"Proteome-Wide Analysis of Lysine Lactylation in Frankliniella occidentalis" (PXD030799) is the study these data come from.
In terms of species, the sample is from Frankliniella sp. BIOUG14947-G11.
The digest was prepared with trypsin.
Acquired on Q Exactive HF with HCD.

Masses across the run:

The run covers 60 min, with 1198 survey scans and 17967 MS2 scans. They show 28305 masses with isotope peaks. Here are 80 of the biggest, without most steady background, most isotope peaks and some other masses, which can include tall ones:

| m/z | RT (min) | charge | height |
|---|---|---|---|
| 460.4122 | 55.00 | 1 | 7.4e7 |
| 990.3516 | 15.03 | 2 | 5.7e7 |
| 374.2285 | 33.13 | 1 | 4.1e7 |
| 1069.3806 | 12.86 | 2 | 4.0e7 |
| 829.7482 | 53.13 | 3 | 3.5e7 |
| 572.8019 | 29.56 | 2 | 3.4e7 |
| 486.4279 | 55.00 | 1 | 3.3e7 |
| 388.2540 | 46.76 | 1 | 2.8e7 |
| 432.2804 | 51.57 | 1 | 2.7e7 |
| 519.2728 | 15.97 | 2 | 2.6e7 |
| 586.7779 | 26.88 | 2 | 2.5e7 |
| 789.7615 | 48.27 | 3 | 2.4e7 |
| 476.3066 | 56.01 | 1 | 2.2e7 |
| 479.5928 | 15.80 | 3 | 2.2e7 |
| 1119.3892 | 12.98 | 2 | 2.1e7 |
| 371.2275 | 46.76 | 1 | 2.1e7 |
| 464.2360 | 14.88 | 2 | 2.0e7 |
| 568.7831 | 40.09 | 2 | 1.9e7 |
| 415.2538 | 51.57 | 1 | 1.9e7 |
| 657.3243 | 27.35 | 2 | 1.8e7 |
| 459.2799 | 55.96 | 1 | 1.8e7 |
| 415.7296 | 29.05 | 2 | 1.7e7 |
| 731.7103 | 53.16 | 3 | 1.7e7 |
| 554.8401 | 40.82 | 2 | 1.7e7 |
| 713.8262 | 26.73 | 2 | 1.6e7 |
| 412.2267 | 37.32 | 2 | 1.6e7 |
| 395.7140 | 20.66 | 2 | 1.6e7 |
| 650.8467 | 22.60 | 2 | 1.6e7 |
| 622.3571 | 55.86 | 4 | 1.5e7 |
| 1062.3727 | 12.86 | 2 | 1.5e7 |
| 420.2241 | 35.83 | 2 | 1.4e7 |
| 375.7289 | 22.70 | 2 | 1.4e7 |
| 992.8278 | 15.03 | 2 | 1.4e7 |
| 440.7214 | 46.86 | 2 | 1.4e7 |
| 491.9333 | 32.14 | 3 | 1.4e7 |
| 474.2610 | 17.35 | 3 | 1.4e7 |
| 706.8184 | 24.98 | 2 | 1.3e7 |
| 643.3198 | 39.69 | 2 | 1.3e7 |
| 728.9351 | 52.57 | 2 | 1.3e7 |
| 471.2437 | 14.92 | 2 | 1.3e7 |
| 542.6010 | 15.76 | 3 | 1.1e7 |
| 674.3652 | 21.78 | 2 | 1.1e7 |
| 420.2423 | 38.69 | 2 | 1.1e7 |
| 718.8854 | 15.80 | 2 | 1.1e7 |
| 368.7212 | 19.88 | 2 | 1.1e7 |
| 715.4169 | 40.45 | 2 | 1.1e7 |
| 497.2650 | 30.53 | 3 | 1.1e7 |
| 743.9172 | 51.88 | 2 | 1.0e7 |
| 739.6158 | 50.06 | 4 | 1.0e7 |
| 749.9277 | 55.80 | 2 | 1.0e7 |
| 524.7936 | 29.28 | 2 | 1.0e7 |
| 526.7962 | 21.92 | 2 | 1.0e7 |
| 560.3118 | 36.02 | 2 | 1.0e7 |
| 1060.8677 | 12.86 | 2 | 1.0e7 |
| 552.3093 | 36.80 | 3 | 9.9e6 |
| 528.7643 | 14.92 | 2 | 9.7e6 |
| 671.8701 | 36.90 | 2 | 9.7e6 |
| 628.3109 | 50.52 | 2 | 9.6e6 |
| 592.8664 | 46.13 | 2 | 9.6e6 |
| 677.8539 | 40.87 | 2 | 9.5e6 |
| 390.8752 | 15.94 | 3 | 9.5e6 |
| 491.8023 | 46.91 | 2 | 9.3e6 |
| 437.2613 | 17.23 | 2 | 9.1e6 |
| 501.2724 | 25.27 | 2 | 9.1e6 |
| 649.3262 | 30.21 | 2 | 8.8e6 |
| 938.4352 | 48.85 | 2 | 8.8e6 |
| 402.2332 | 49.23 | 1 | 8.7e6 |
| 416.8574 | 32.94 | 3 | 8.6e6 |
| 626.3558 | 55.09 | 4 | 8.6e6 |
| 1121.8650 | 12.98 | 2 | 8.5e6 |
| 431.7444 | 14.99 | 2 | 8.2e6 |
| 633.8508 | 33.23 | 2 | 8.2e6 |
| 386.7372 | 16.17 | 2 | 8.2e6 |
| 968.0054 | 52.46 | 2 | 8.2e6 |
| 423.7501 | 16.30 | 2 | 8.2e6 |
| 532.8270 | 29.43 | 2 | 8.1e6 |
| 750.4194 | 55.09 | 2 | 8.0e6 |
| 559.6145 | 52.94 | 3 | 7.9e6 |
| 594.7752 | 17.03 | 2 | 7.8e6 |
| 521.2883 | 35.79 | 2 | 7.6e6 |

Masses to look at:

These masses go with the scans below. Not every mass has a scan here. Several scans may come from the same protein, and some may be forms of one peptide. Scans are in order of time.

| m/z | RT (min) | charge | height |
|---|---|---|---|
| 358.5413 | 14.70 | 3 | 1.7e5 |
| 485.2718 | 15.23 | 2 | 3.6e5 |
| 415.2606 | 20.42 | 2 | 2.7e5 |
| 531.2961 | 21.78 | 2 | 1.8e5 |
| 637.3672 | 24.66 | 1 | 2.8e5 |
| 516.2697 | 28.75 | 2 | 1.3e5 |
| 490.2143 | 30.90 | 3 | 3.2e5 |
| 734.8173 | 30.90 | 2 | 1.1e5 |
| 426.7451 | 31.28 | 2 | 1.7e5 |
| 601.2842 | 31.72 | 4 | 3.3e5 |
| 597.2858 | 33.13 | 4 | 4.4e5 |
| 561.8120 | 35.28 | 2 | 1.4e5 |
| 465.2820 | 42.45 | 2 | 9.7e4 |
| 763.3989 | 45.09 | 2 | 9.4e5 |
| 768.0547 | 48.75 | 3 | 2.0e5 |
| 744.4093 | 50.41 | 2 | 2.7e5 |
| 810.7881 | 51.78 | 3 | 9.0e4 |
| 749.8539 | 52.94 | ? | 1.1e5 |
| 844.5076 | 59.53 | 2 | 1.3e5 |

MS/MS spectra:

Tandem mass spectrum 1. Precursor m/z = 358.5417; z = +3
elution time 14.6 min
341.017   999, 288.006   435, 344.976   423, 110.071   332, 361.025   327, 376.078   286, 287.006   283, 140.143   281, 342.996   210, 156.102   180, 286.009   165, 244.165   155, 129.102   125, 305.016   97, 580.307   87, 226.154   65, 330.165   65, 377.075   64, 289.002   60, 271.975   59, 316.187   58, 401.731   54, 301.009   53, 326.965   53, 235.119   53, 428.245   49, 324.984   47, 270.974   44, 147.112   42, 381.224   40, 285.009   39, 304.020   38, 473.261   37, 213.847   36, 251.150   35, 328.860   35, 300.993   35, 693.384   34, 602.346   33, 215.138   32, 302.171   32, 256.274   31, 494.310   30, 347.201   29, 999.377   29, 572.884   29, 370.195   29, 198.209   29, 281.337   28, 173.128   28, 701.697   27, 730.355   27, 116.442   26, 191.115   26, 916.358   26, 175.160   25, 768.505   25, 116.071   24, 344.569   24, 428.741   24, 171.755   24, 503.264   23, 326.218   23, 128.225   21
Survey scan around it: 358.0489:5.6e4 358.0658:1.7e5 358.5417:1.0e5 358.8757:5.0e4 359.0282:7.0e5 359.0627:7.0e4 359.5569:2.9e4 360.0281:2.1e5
Assigned peaks:
  147.112 y1
  244.165 y2
  381.224 y3
  191.115 y3²⁺
  494.310 y4
  316.187 y5²⁺
  330.165 b2
  580.307 b4
  693.384 b5
  347.201 b5²⁺
  129.102 y1-H2O
  226.154 y2-H2O
  428.245 y7-H2O²⁺
  173.128 a1
  302.171 a2
  110.071 immonium H
Best hit: K(lac)EIHIHPK
Reliability: 55%
Next best: none
Protein: Pyruvate carboxylase (LOC113202510, A0A6J1S015, Frankliniella occidentalis), if the peptide is right

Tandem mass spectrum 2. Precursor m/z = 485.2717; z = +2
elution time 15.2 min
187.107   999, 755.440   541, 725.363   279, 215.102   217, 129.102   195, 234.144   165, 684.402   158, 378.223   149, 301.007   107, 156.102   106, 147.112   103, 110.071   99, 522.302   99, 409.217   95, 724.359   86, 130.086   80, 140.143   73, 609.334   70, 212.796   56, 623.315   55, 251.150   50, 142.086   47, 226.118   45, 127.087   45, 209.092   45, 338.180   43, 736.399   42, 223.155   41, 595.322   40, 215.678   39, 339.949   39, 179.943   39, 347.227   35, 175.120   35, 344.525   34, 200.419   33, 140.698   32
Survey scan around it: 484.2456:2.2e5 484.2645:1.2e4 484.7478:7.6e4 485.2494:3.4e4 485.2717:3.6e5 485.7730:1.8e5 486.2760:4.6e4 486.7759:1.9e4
Assigned peaks:
  147.112 y1
  234.144 y2
  347.227 y3
  684.402 y5
  755.440 y6
  378.223 y6²⁺
  215.102 b2
  623.315 b5
  736.399 b6
  129.102 y1-H2O
  130.086 y1-NH3
  187.107 a2
  595.322 a5
  223.155 int. HI-CO
  251.150 int. HI
  338.180 int. K(lac)H
  409.217 int. AK(lac)H
  522.302 int. AK(lac)HI
  110.071 immonium H
Best hit: DVAK(lac)HISK
Reliability: 90%
Next best: none
Protein: Carnitine O-palmitoyltransferase 2, mitochondrial isoform X1 (LOC113207810, A0A6J1SH28, Frankliniella occidentalis)

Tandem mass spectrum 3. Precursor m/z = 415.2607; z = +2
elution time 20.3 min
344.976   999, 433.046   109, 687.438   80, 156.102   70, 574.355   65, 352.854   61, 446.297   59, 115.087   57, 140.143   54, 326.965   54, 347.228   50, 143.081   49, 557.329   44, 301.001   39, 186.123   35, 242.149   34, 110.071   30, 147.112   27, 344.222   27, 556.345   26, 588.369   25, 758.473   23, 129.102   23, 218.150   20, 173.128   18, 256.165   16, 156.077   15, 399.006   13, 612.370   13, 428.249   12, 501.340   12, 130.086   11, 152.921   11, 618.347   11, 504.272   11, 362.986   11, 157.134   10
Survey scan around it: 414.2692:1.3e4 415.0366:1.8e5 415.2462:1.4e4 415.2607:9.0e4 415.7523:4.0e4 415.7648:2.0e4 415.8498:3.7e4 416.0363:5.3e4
Assigned peaks:
  147.112 y1
  347.228 y2
  446.297 y3
  574.355 y4
  687.438 y5
  344.222 y5²⁺
  758.473 y6
  143.081 b2
  256.165 b3
  129.102 y1-H2O
  130.086 y1-NH3
  556.345 y4-H2O
  557.329 y4-NH3
  115.087 a2
  428.249 int. QVK(lac)
Best hit: AALQVK(lac)K
Reliability: 90%
Next best: none
Protein: Ras-like GTP-binding protein Rho1 isoform X1 (LOC113207028, A0A6J1SDB8, Frankliniella occidentalis)

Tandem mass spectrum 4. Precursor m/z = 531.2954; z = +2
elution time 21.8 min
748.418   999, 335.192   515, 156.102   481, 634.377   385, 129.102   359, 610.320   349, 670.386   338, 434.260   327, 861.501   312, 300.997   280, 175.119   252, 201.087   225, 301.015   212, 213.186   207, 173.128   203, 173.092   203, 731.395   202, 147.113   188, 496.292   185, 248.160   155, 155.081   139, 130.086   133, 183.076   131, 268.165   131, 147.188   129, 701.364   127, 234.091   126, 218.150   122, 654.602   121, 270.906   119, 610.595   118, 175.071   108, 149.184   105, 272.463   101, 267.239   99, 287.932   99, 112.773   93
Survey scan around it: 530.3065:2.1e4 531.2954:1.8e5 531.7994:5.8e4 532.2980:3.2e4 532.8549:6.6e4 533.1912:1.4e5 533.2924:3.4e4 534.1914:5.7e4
Assigned peaks:
  147.113 y1
  248.160 y2
  335.192 y3
  434.260 y4
  634.377 y5
  748.418 y6
  861.501 y7
  201.087 b2
  129.102 y1-H2O
  130.086 y1-NH3
  731.395 y6-NH3
  183.076 b2-H2O
  610.320 b5-H2O
  173.092 a2
Best hit: EAINK(lac)VSTK
Reliability: 90%
Next best: none
Protein: 1-acyl-sn-glycerol-3-phosphate acyltransferase (LOC113207773, A0A6J1SLR3, Frankliniella occidentalis)

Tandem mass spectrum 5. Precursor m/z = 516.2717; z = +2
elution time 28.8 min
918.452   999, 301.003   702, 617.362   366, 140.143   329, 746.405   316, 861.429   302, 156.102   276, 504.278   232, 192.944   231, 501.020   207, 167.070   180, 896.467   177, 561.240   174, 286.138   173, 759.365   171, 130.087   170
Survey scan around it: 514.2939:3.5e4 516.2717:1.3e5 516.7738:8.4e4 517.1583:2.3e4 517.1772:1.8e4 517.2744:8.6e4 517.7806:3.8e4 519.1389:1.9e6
Assigned peaks:
  504.278 y3
  617.362 y4
  746.405 y5
  861.429 y6
  918.452 y7
  286.138 b3
Best hit: LGDELK(lac)ER
Reliability: 90%
Next best: none
Protein: Pyruvate carboxylase (LOC113202510, A0A6J1S015, Frankliniella occidentalis)

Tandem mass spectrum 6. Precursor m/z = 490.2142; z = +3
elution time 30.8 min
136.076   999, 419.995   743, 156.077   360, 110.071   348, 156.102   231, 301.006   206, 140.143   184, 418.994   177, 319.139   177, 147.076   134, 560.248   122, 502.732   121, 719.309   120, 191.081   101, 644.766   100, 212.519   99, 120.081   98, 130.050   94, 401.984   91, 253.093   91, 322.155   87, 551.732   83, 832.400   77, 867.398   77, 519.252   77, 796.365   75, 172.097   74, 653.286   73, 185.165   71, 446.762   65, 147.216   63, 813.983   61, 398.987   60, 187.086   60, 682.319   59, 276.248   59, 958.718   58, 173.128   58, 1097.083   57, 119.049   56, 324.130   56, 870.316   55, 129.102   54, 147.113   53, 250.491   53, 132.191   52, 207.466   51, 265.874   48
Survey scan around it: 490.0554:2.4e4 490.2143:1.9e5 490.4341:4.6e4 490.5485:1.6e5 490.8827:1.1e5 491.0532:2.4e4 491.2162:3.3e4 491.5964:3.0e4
Assigned peaks:
  156.077 y1
  319.139 y2
  519.252 y3
  682.319 y4
  796.365 y5
  867.398 y6
  502.732 y7²⁺
  560.248 y8²⁺
  653.286 y9²⁺
  551.732 y8-NH3²⁺
  644.766 y9-NH3²⁺
  322.155 a2
  253.093 int. DH
  324.130 int. DHA
  110.071 immonium H
  136.076 immonium Y
Best hit: YWDHANYK(lac)YH
Reliability: 90%
Next best: none
Protein: ATP synthase subunit f, mitochondrial (LOC113205633, A0A9C6X6F7, Frankliniella occidentalis)

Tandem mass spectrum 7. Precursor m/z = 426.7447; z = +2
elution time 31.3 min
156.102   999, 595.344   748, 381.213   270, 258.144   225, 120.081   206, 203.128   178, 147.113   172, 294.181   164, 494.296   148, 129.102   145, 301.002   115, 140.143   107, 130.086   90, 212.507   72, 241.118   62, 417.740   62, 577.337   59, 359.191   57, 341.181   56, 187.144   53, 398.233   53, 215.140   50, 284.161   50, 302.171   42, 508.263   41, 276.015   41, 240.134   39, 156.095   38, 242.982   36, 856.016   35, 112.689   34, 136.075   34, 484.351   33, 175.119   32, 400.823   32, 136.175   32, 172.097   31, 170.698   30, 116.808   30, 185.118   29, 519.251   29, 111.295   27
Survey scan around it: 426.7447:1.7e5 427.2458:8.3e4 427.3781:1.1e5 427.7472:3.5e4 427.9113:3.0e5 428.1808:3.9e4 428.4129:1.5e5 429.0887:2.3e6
Assigned peaks:
  147.113 y1
  294.181 y2
  381.213 y3
  494.296 y4
  595.344 y5
  398.233 y6²⁺
  258.144 b2
  359.191 b3
  129.102 y1-H2O
  130.086 y1-NH3
  577.337 y5-H2O
  240.134 b2-H2O
  241.118 b2-NH3
  341.181 b3-H2O
  417.740 precursor-H2O²⁺
  187.144 int. TL-CO
  215.140 int. TL
  284.161 int. K(lac)T-H2O
  302.171 int. K(lac)T
  120.081 immonium F
Best hit: GK(lac)TLSFK
Reliability: 90%
Next best: none
Protein: Pyruvate carboxylase (LOC113202510, A0A6J1S015, Frankliniella occidentalis)

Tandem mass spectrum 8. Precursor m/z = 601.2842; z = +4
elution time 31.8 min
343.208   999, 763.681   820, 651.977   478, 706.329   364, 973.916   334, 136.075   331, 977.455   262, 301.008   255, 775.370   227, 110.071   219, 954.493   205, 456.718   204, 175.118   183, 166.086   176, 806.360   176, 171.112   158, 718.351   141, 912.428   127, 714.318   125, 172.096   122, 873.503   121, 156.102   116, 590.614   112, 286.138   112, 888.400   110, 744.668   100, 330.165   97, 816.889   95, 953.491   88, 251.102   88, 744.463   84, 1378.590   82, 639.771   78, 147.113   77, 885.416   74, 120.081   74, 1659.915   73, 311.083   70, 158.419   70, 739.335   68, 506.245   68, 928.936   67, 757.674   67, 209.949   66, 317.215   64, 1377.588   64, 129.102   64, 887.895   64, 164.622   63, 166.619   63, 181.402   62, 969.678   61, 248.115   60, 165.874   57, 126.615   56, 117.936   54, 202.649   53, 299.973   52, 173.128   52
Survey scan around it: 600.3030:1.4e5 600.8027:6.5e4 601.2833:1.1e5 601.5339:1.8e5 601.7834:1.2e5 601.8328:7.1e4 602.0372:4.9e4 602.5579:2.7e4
Assigned peaks:
  175.118 y1
  343.208 y3
  718.351 y6
  775.370 y7
  912.428 y8
  456.718 y8²⁺
  506.245 y9²⁺
  928.936 y15²⁺
  651.977 y16³⁺
  706.329 y17³⁺
  763.681 y19³⁺
  171.112 b2
  286.138 b3
  110.071 immonium H
  136.075 immonium Y
Best hit: IGDYPPEYNQK(hib)VHGPYDPAR
Reliability: 80%
Next best: none
Protein: a variant or close relative of ATP synthase subunit f, mitochondrial (LOC113205633, A0A9C6X6F7, Frankliniella occidentalis), if the peptide is right

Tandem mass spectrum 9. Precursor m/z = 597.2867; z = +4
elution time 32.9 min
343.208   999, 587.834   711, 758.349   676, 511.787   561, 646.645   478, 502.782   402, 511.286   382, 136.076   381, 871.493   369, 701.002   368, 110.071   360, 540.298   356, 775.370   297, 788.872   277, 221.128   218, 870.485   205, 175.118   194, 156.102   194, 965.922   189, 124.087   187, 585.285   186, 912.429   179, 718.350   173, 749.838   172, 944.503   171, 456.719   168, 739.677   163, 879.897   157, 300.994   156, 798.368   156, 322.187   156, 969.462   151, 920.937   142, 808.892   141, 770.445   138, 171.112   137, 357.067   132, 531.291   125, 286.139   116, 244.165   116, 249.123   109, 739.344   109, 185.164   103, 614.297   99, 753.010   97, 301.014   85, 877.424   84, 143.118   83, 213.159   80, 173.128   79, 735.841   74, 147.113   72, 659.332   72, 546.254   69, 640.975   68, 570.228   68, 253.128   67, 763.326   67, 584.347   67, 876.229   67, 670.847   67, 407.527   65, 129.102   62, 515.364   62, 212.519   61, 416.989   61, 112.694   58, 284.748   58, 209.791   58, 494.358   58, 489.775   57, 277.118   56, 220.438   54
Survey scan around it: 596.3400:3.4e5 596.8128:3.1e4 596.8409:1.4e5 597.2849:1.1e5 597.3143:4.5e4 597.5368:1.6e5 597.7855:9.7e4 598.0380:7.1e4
Assigned peaks:
  175.118 y1
  343.208 y3
  718.350 y6
  775.370 y7
  912.429 y8
  456.719 y8²⁺
  808.892 y13²⁺
  877.424 y14²⁺
  585.285 y14³⁺
  920.937 y15²⁺
  614.297 y15³⁺
  969.462 y16²⁺
  646.645 y16³⁺
  701.002 y17³⁺
  739.344 y18³⁺
  758.349 y19³⁺
  171.112 b2
  286.139 b3
  546.254 b5
  143.118 a2
  110.071 immonium H
  136.076 immonium Y
  739.677 y18³⁺ 13C
Best hit: IGDYPSHYNQK(lac)VHGPYDPAR
Reliability: 75%
Next best: none
Protein: ATP synthase subunit f, mitochondrial (LOC113205633, A0A9C6X6F7, Frankliniella occidentalis), if the peptide is right

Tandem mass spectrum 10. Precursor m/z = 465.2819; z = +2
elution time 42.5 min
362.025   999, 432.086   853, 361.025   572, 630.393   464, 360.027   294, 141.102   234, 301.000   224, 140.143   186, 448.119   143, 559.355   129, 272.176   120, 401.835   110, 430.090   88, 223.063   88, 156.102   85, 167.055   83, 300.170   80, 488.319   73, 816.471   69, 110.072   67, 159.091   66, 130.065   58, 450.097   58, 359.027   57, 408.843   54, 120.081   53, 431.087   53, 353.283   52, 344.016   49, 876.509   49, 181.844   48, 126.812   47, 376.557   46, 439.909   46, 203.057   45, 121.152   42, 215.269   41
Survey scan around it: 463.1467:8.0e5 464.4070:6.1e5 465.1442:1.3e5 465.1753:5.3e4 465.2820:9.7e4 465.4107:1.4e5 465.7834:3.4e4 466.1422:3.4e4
Assigned peaks:
  488.319 y3
  559.355 y4
  630.393 y5
  816.471 y6
  300.170 b2
  272.176 a2
  159.091 immonium W
Best hit: LWAALK(lac)R
Reliability: 90%
Next best: none
Protein: 1-acyl-sn-glycerol-3-phosphate acyltransferase (LOC113207773, A0A6J1SLR3, Frankliniella occidentalis)

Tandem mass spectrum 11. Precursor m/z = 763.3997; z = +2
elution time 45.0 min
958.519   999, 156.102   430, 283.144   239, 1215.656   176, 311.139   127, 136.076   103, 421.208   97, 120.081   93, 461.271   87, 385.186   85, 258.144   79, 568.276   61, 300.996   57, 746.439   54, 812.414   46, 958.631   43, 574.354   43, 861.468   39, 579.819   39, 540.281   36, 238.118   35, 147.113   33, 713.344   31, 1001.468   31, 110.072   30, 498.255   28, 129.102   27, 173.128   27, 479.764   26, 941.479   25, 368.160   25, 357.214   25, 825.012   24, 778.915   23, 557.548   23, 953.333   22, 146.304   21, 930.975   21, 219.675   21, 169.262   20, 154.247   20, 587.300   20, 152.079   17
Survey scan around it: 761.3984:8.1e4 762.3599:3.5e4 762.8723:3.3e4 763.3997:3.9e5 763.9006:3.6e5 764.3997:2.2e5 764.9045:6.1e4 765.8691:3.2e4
Assigned peaks:
  147.113 y1
  461.271 y4
  574.354 y5
  746.439 y7
  861.468 y8
  958.519 y9
  479.764 y9²⁺
  579.819 y10²⁺
  1215.656 y11
  311.139 b2
  368.160 b3
  568.276 b4
  129.102 y1-H2O
  357.214 y3-NH3
  283.144 a2
  540.281 a4
  258.144 int. GK(lac)
  421.208 int. YGK(lac)
  498.255 int. PDTAL
  120.081 immonium F
  136.076 immonium Y
Best hit: FYGK(lac)PDTALSQVK
Reliability: 90%
Next best: none
Protein: ATP synthase subunit f, mitochondrial (LOC113205633, A0A9C6X6F7, Frankliniella occidentalis)

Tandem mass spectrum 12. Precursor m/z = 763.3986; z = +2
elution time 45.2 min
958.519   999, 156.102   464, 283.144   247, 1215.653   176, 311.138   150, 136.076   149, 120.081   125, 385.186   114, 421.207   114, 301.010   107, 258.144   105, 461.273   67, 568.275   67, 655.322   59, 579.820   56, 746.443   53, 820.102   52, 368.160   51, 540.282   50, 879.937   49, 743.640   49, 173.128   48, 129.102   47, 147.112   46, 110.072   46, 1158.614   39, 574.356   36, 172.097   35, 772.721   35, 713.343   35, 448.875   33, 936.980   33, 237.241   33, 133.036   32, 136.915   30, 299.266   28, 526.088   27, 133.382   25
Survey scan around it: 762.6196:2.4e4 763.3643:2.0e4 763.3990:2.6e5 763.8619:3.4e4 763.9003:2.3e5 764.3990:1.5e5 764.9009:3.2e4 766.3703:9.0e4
Same precursor as scan 11 and at about the same time. The peaks in common include that scan's b4, y1, y4, y5, y7, y9, y10²⁺ and y11.
Assigned peaks:
  147.112 y1
  461.273 y4
  574.356 y5
  746.443 y7
  958.519 y9
  579.820 y10²⁺
  1215.653 y11
  311.138 b2
  368.160 b3
  568.275 b4
  129.102 y1-H2O
  283.144 a2
  540.282 a4
  258.144 int. GK(lac)
  421.207 int. YGK(lac)
  120.081 immonium F
  136.076 immonium Y
Best hit: FYGK(lac)PDTALSQVK
Reliability: 90%
Next best: none
Protein: ATP synthase subunit f, mitochondrial (LOC113205633, A0A9C6X6F7, Frankliniella occidentalis)

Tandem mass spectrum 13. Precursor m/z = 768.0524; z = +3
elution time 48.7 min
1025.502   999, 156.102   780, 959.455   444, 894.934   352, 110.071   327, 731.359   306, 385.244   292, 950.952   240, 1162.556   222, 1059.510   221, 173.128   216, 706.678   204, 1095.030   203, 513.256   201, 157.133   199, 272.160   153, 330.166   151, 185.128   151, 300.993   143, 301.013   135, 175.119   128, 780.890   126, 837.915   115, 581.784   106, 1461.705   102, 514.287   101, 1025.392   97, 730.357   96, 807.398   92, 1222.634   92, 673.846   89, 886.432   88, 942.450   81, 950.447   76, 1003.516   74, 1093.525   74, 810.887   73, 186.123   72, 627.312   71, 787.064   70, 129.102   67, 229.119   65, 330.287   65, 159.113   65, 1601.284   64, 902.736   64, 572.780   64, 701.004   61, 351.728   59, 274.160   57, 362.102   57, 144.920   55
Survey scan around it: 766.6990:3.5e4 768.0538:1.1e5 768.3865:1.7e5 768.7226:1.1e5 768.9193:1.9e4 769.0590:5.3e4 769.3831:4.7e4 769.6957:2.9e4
Assigned peaks:
  175.119 y1
  1025.502 y9
  513.256 y9²⁺
  1162.556 y10
  581.784 y10²⁺
  673.846 y12²⁺
  1461.705 y13
  731.359 y13²⁺
  780.890 y14²⁺
  837.915 y15²⁺
  894.934 y16²⁺
  959.455 y17²⁺
  1059.510 y18²⁺
  706.678 y18³⁺
  1095.030 y19²⁺
  730.357 y19³⁺
  185.128 b2
  385.244 b3
  514.287 b4
  572.780 y10-H2O²⁺
  886.432 y16-NH3²⁺
  950.447 y17-H2O²⁺
  950.952 y17-NH3²⁺
  157.133 a2
  272.160 int. AK(lac)
  330.166 int. K(lac)E
  110.071 immonium H
Best hit: IAK(lac)ENNVDAIHPGYGFLSER
Reliability: 90%
Next best: none
Protein: Pyruvate carboxylase (LOC113202510, A0A6J1S015, Frankliniella occidentalis)

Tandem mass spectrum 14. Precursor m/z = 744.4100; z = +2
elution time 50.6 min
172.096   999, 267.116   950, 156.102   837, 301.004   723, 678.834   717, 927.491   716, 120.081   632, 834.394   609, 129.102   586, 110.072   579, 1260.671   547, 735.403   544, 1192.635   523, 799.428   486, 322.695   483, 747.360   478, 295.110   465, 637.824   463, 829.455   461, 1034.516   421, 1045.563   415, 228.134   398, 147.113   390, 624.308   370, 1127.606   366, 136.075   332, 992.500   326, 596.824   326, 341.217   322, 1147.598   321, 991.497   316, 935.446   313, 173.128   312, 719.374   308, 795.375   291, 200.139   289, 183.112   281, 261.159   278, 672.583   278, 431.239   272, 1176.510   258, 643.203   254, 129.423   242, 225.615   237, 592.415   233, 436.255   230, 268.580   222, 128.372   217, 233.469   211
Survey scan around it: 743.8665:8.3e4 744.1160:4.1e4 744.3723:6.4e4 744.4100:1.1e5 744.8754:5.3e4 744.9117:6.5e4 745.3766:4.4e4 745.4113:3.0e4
Assigned peaks:
  147.113 y1
  436.255 y4
  719.374 y7
  834.394 y8
  1034.516 y9
  1147.598 y10
  1260.671 y11
  228.134 b2
  341.217 b3
  129.102 y1-H2O
  200.139 a2
  735.403 precursor-H2O²⁺
  120.081 immonium F
Best hit: QVLLK(lac)DGPEAFAK
Reliability: 90%
Next best: none
Protein: Pyruvate carboxylase (LOC113202510, A0A6J1S015, Frankliniella occidentalis)

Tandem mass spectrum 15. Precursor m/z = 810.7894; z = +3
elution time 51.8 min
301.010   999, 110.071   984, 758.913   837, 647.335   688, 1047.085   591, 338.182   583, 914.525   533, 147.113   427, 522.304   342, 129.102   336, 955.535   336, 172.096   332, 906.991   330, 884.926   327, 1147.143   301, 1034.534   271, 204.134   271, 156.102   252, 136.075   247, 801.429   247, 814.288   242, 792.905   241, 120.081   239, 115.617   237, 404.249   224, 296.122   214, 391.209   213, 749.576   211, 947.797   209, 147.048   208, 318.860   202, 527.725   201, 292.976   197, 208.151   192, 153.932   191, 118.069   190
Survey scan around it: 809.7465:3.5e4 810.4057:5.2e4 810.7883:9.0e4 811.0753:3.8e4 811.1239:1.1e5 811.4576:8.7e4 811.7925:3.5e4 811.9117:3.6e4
Assigned peaks:
  147.113 y1
  204.134 y2
  404.249 y4
  914.525 y9
  1047.085 y20²⁺
  1147.143 y21²⁺
  338.182 b2
  522.304 b4
  758.913 b13²⁺
  906.991 b16²⁺
  129.102 y1-H2O
  391.209 b3-H2O
  110.071 immonium H
  120.081 immonium F
Best hit: HK(lac)ALPTLGFTHLQPAQLTTVGK
Reliability: 40%
Next best: none
Protein: Adenylosuccinate lyase (LOC113216866, A0A6J1TLE0, Frankliniella occidentalis), if the peptide is right

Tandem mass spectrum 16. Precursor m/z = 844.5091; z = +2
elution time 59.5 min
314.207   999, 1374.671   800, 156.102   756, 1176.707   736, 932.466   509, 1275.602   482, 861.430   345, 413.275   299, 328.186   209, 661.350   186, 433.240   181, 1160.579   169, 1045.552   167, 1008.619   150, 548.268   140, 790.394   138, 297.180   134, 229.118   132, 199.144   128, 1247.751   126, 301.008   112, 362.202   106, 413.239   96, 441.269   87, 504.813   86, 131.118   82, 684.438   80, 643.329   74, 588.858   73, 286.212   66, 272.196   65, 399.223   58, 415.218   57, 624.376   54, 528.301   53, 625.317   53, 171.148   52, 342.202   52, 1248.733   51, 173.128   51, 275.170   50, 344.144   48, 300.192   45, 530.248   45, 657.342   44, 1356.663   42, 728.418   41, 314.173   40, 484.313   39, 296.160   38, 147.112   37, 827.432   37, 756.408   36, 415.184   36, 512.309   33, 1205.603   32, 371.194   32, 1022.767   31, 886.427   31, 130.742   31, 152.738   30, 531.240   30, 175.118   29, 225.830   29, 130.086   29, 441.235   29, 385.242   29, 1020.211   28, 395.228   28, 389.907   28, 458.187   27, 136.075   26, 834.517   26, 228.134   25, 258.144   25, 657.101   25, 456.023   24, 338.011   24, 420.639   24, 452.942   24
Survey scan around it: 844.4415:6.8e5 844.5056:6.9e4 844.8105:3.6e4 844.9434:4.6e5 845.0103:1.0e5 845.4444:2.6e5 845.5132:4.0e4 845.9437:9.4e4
Assigned peaks:
  175.118 y1
  684.438 y5
  1008.619 y8
  504.813 y8²⁺
  1176.707 y10
  588.858 y10²⁺
  1247.751 y11
  624.376 y11²⁺
  199.144 b2
  328.186 b3
  441.269 b4
  512.309 b5
  171.148 a2
  300.192 a3
  413.275 a4
  484.313 a5
Best hit: VVEIAPAPNLPIK(lac)VR
Reliability: 85%
Next best: none
Protein: Pyruvate carboxylase (LOC113202510, A0A6J1S015, Frankliniella occidentalis)

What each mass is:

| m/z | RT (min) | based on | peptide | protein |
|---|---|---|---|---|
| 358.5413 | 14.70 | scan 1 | K(lac)EIHIHPK (uncertain) | Pyruvate carboxylase (A0A6J1S015), if the peptide is right |
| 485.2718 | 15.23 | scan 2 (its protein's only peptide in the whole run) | DVAK(lac)HISK | Carnitine O-palmitoyltransferase 2, mitochondrial isoform X1 (A0A6J1SH28) (rests on one peptide) |
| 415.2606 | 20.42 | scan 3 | AALQVK(lac)K | Ras-like GTP-binding protein Rho1 isoform X1 (A0A6J1SDB8) |
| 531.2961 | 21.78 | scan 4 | EAINK(lac)VSTK | 1-acyl-sn-glycerol-3-phosphate acyltransferase (A0A6J1SLR3) |
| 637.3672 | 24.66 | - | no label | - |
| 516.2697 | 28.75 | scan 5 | LGDELK(lac)ER | Pyruvate carboxylase (A0A6J1S015) |
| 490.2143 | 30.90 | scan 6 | YWDHANYK(lac)YH | ATP synthase subunit f, mitochondrial (A0A9C6X6F7) |
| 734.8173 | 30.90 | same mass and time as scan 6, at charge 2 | YWDHANYK(lac)YH | ATP synthase subunit f, mitochondrial (A0A9C6X6F7) |
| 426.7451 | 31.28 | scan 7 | GK(lac)TLSFK | Pyruvate carboxylase (A0A6J1S015) |
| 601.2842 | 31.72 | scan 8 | IGDYPPEYNQK(hib)VHGPYDPAR (uncertain) | a variant or close relative of ATP synthase subunit f, mitochondrial (A0A9C6X6F7), if the peptide is right |
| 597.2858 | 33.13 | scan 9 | IGDYPSHYNQK(lac)VHGPYDPAR (uncertain) | ATP synthase subunit f, mitochondrial (A0A9C6X6F7), if the peptide is right |
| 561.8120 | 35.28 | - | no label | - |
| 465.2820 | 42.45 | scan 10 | LWAALK(lac)R | 1-acyl-sn-glycerol-3-phosphate acyltransferase (A0A6J1SLR3) |
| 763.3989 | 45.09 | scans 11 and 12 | FYGK(lac)PDTALSQVK | ATP synthase subunit f, mitochondrial (A0A9C6X6F7) |
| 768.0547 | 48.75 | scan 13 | IAK(lac)ENNVDAIHPGYGFLSER | Pyruvate carboxylase (A0A6J1S015) |
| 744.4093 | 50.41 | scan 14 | QVLLK(lac)DGPEAFAK | Pyruvate carboxylase (A0A6J1S015) |
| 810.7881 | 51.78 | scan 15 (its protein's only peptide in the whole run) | HK(lac)ALPTLGFTHLQPAQLTTVGK (only a guess) | Adenylosuccinate lyase (A0A6J1TLE0), if the peptide is right (rests on one peptide) |
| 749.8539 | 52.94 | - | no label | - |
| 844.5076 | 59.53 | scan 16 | VVEIAPAPNLPIK(lac)VR | Pyruvate carboxylase (A0A6J1S015) |

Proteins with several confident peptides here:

- Scans 4 and 10: 2 peptides of 1-acyl-sn-glycerol-3-phosphate acyltransferase (LOC113207773, A0A6J1SLR3, Frankliniella occidentalis). These scans cover residues 109-115 and 152-160 of its 270 residues.
- Scans 5, 7, 13, 14 and 16: 5 peptides of Pyruvate carboxylase (LOC113202510, A0A6J1S015, Frankliniella occidentalis). These scans cover residues 103-122, 272-286, 558-570, 1005-1012 and 1069-1075 of its 1193 residues. Scan 1 may belong here too.
- Scans 6, 11 and 12: 2 peptides of ATP synthase subunit f, mitochondrial (LOC113205633, A0A9C6X6F7, Frankliniella occidentalis). These scans cover residues 30-42 and 105-114 of its 114 residues. Scans 8 and 9 may belong here too.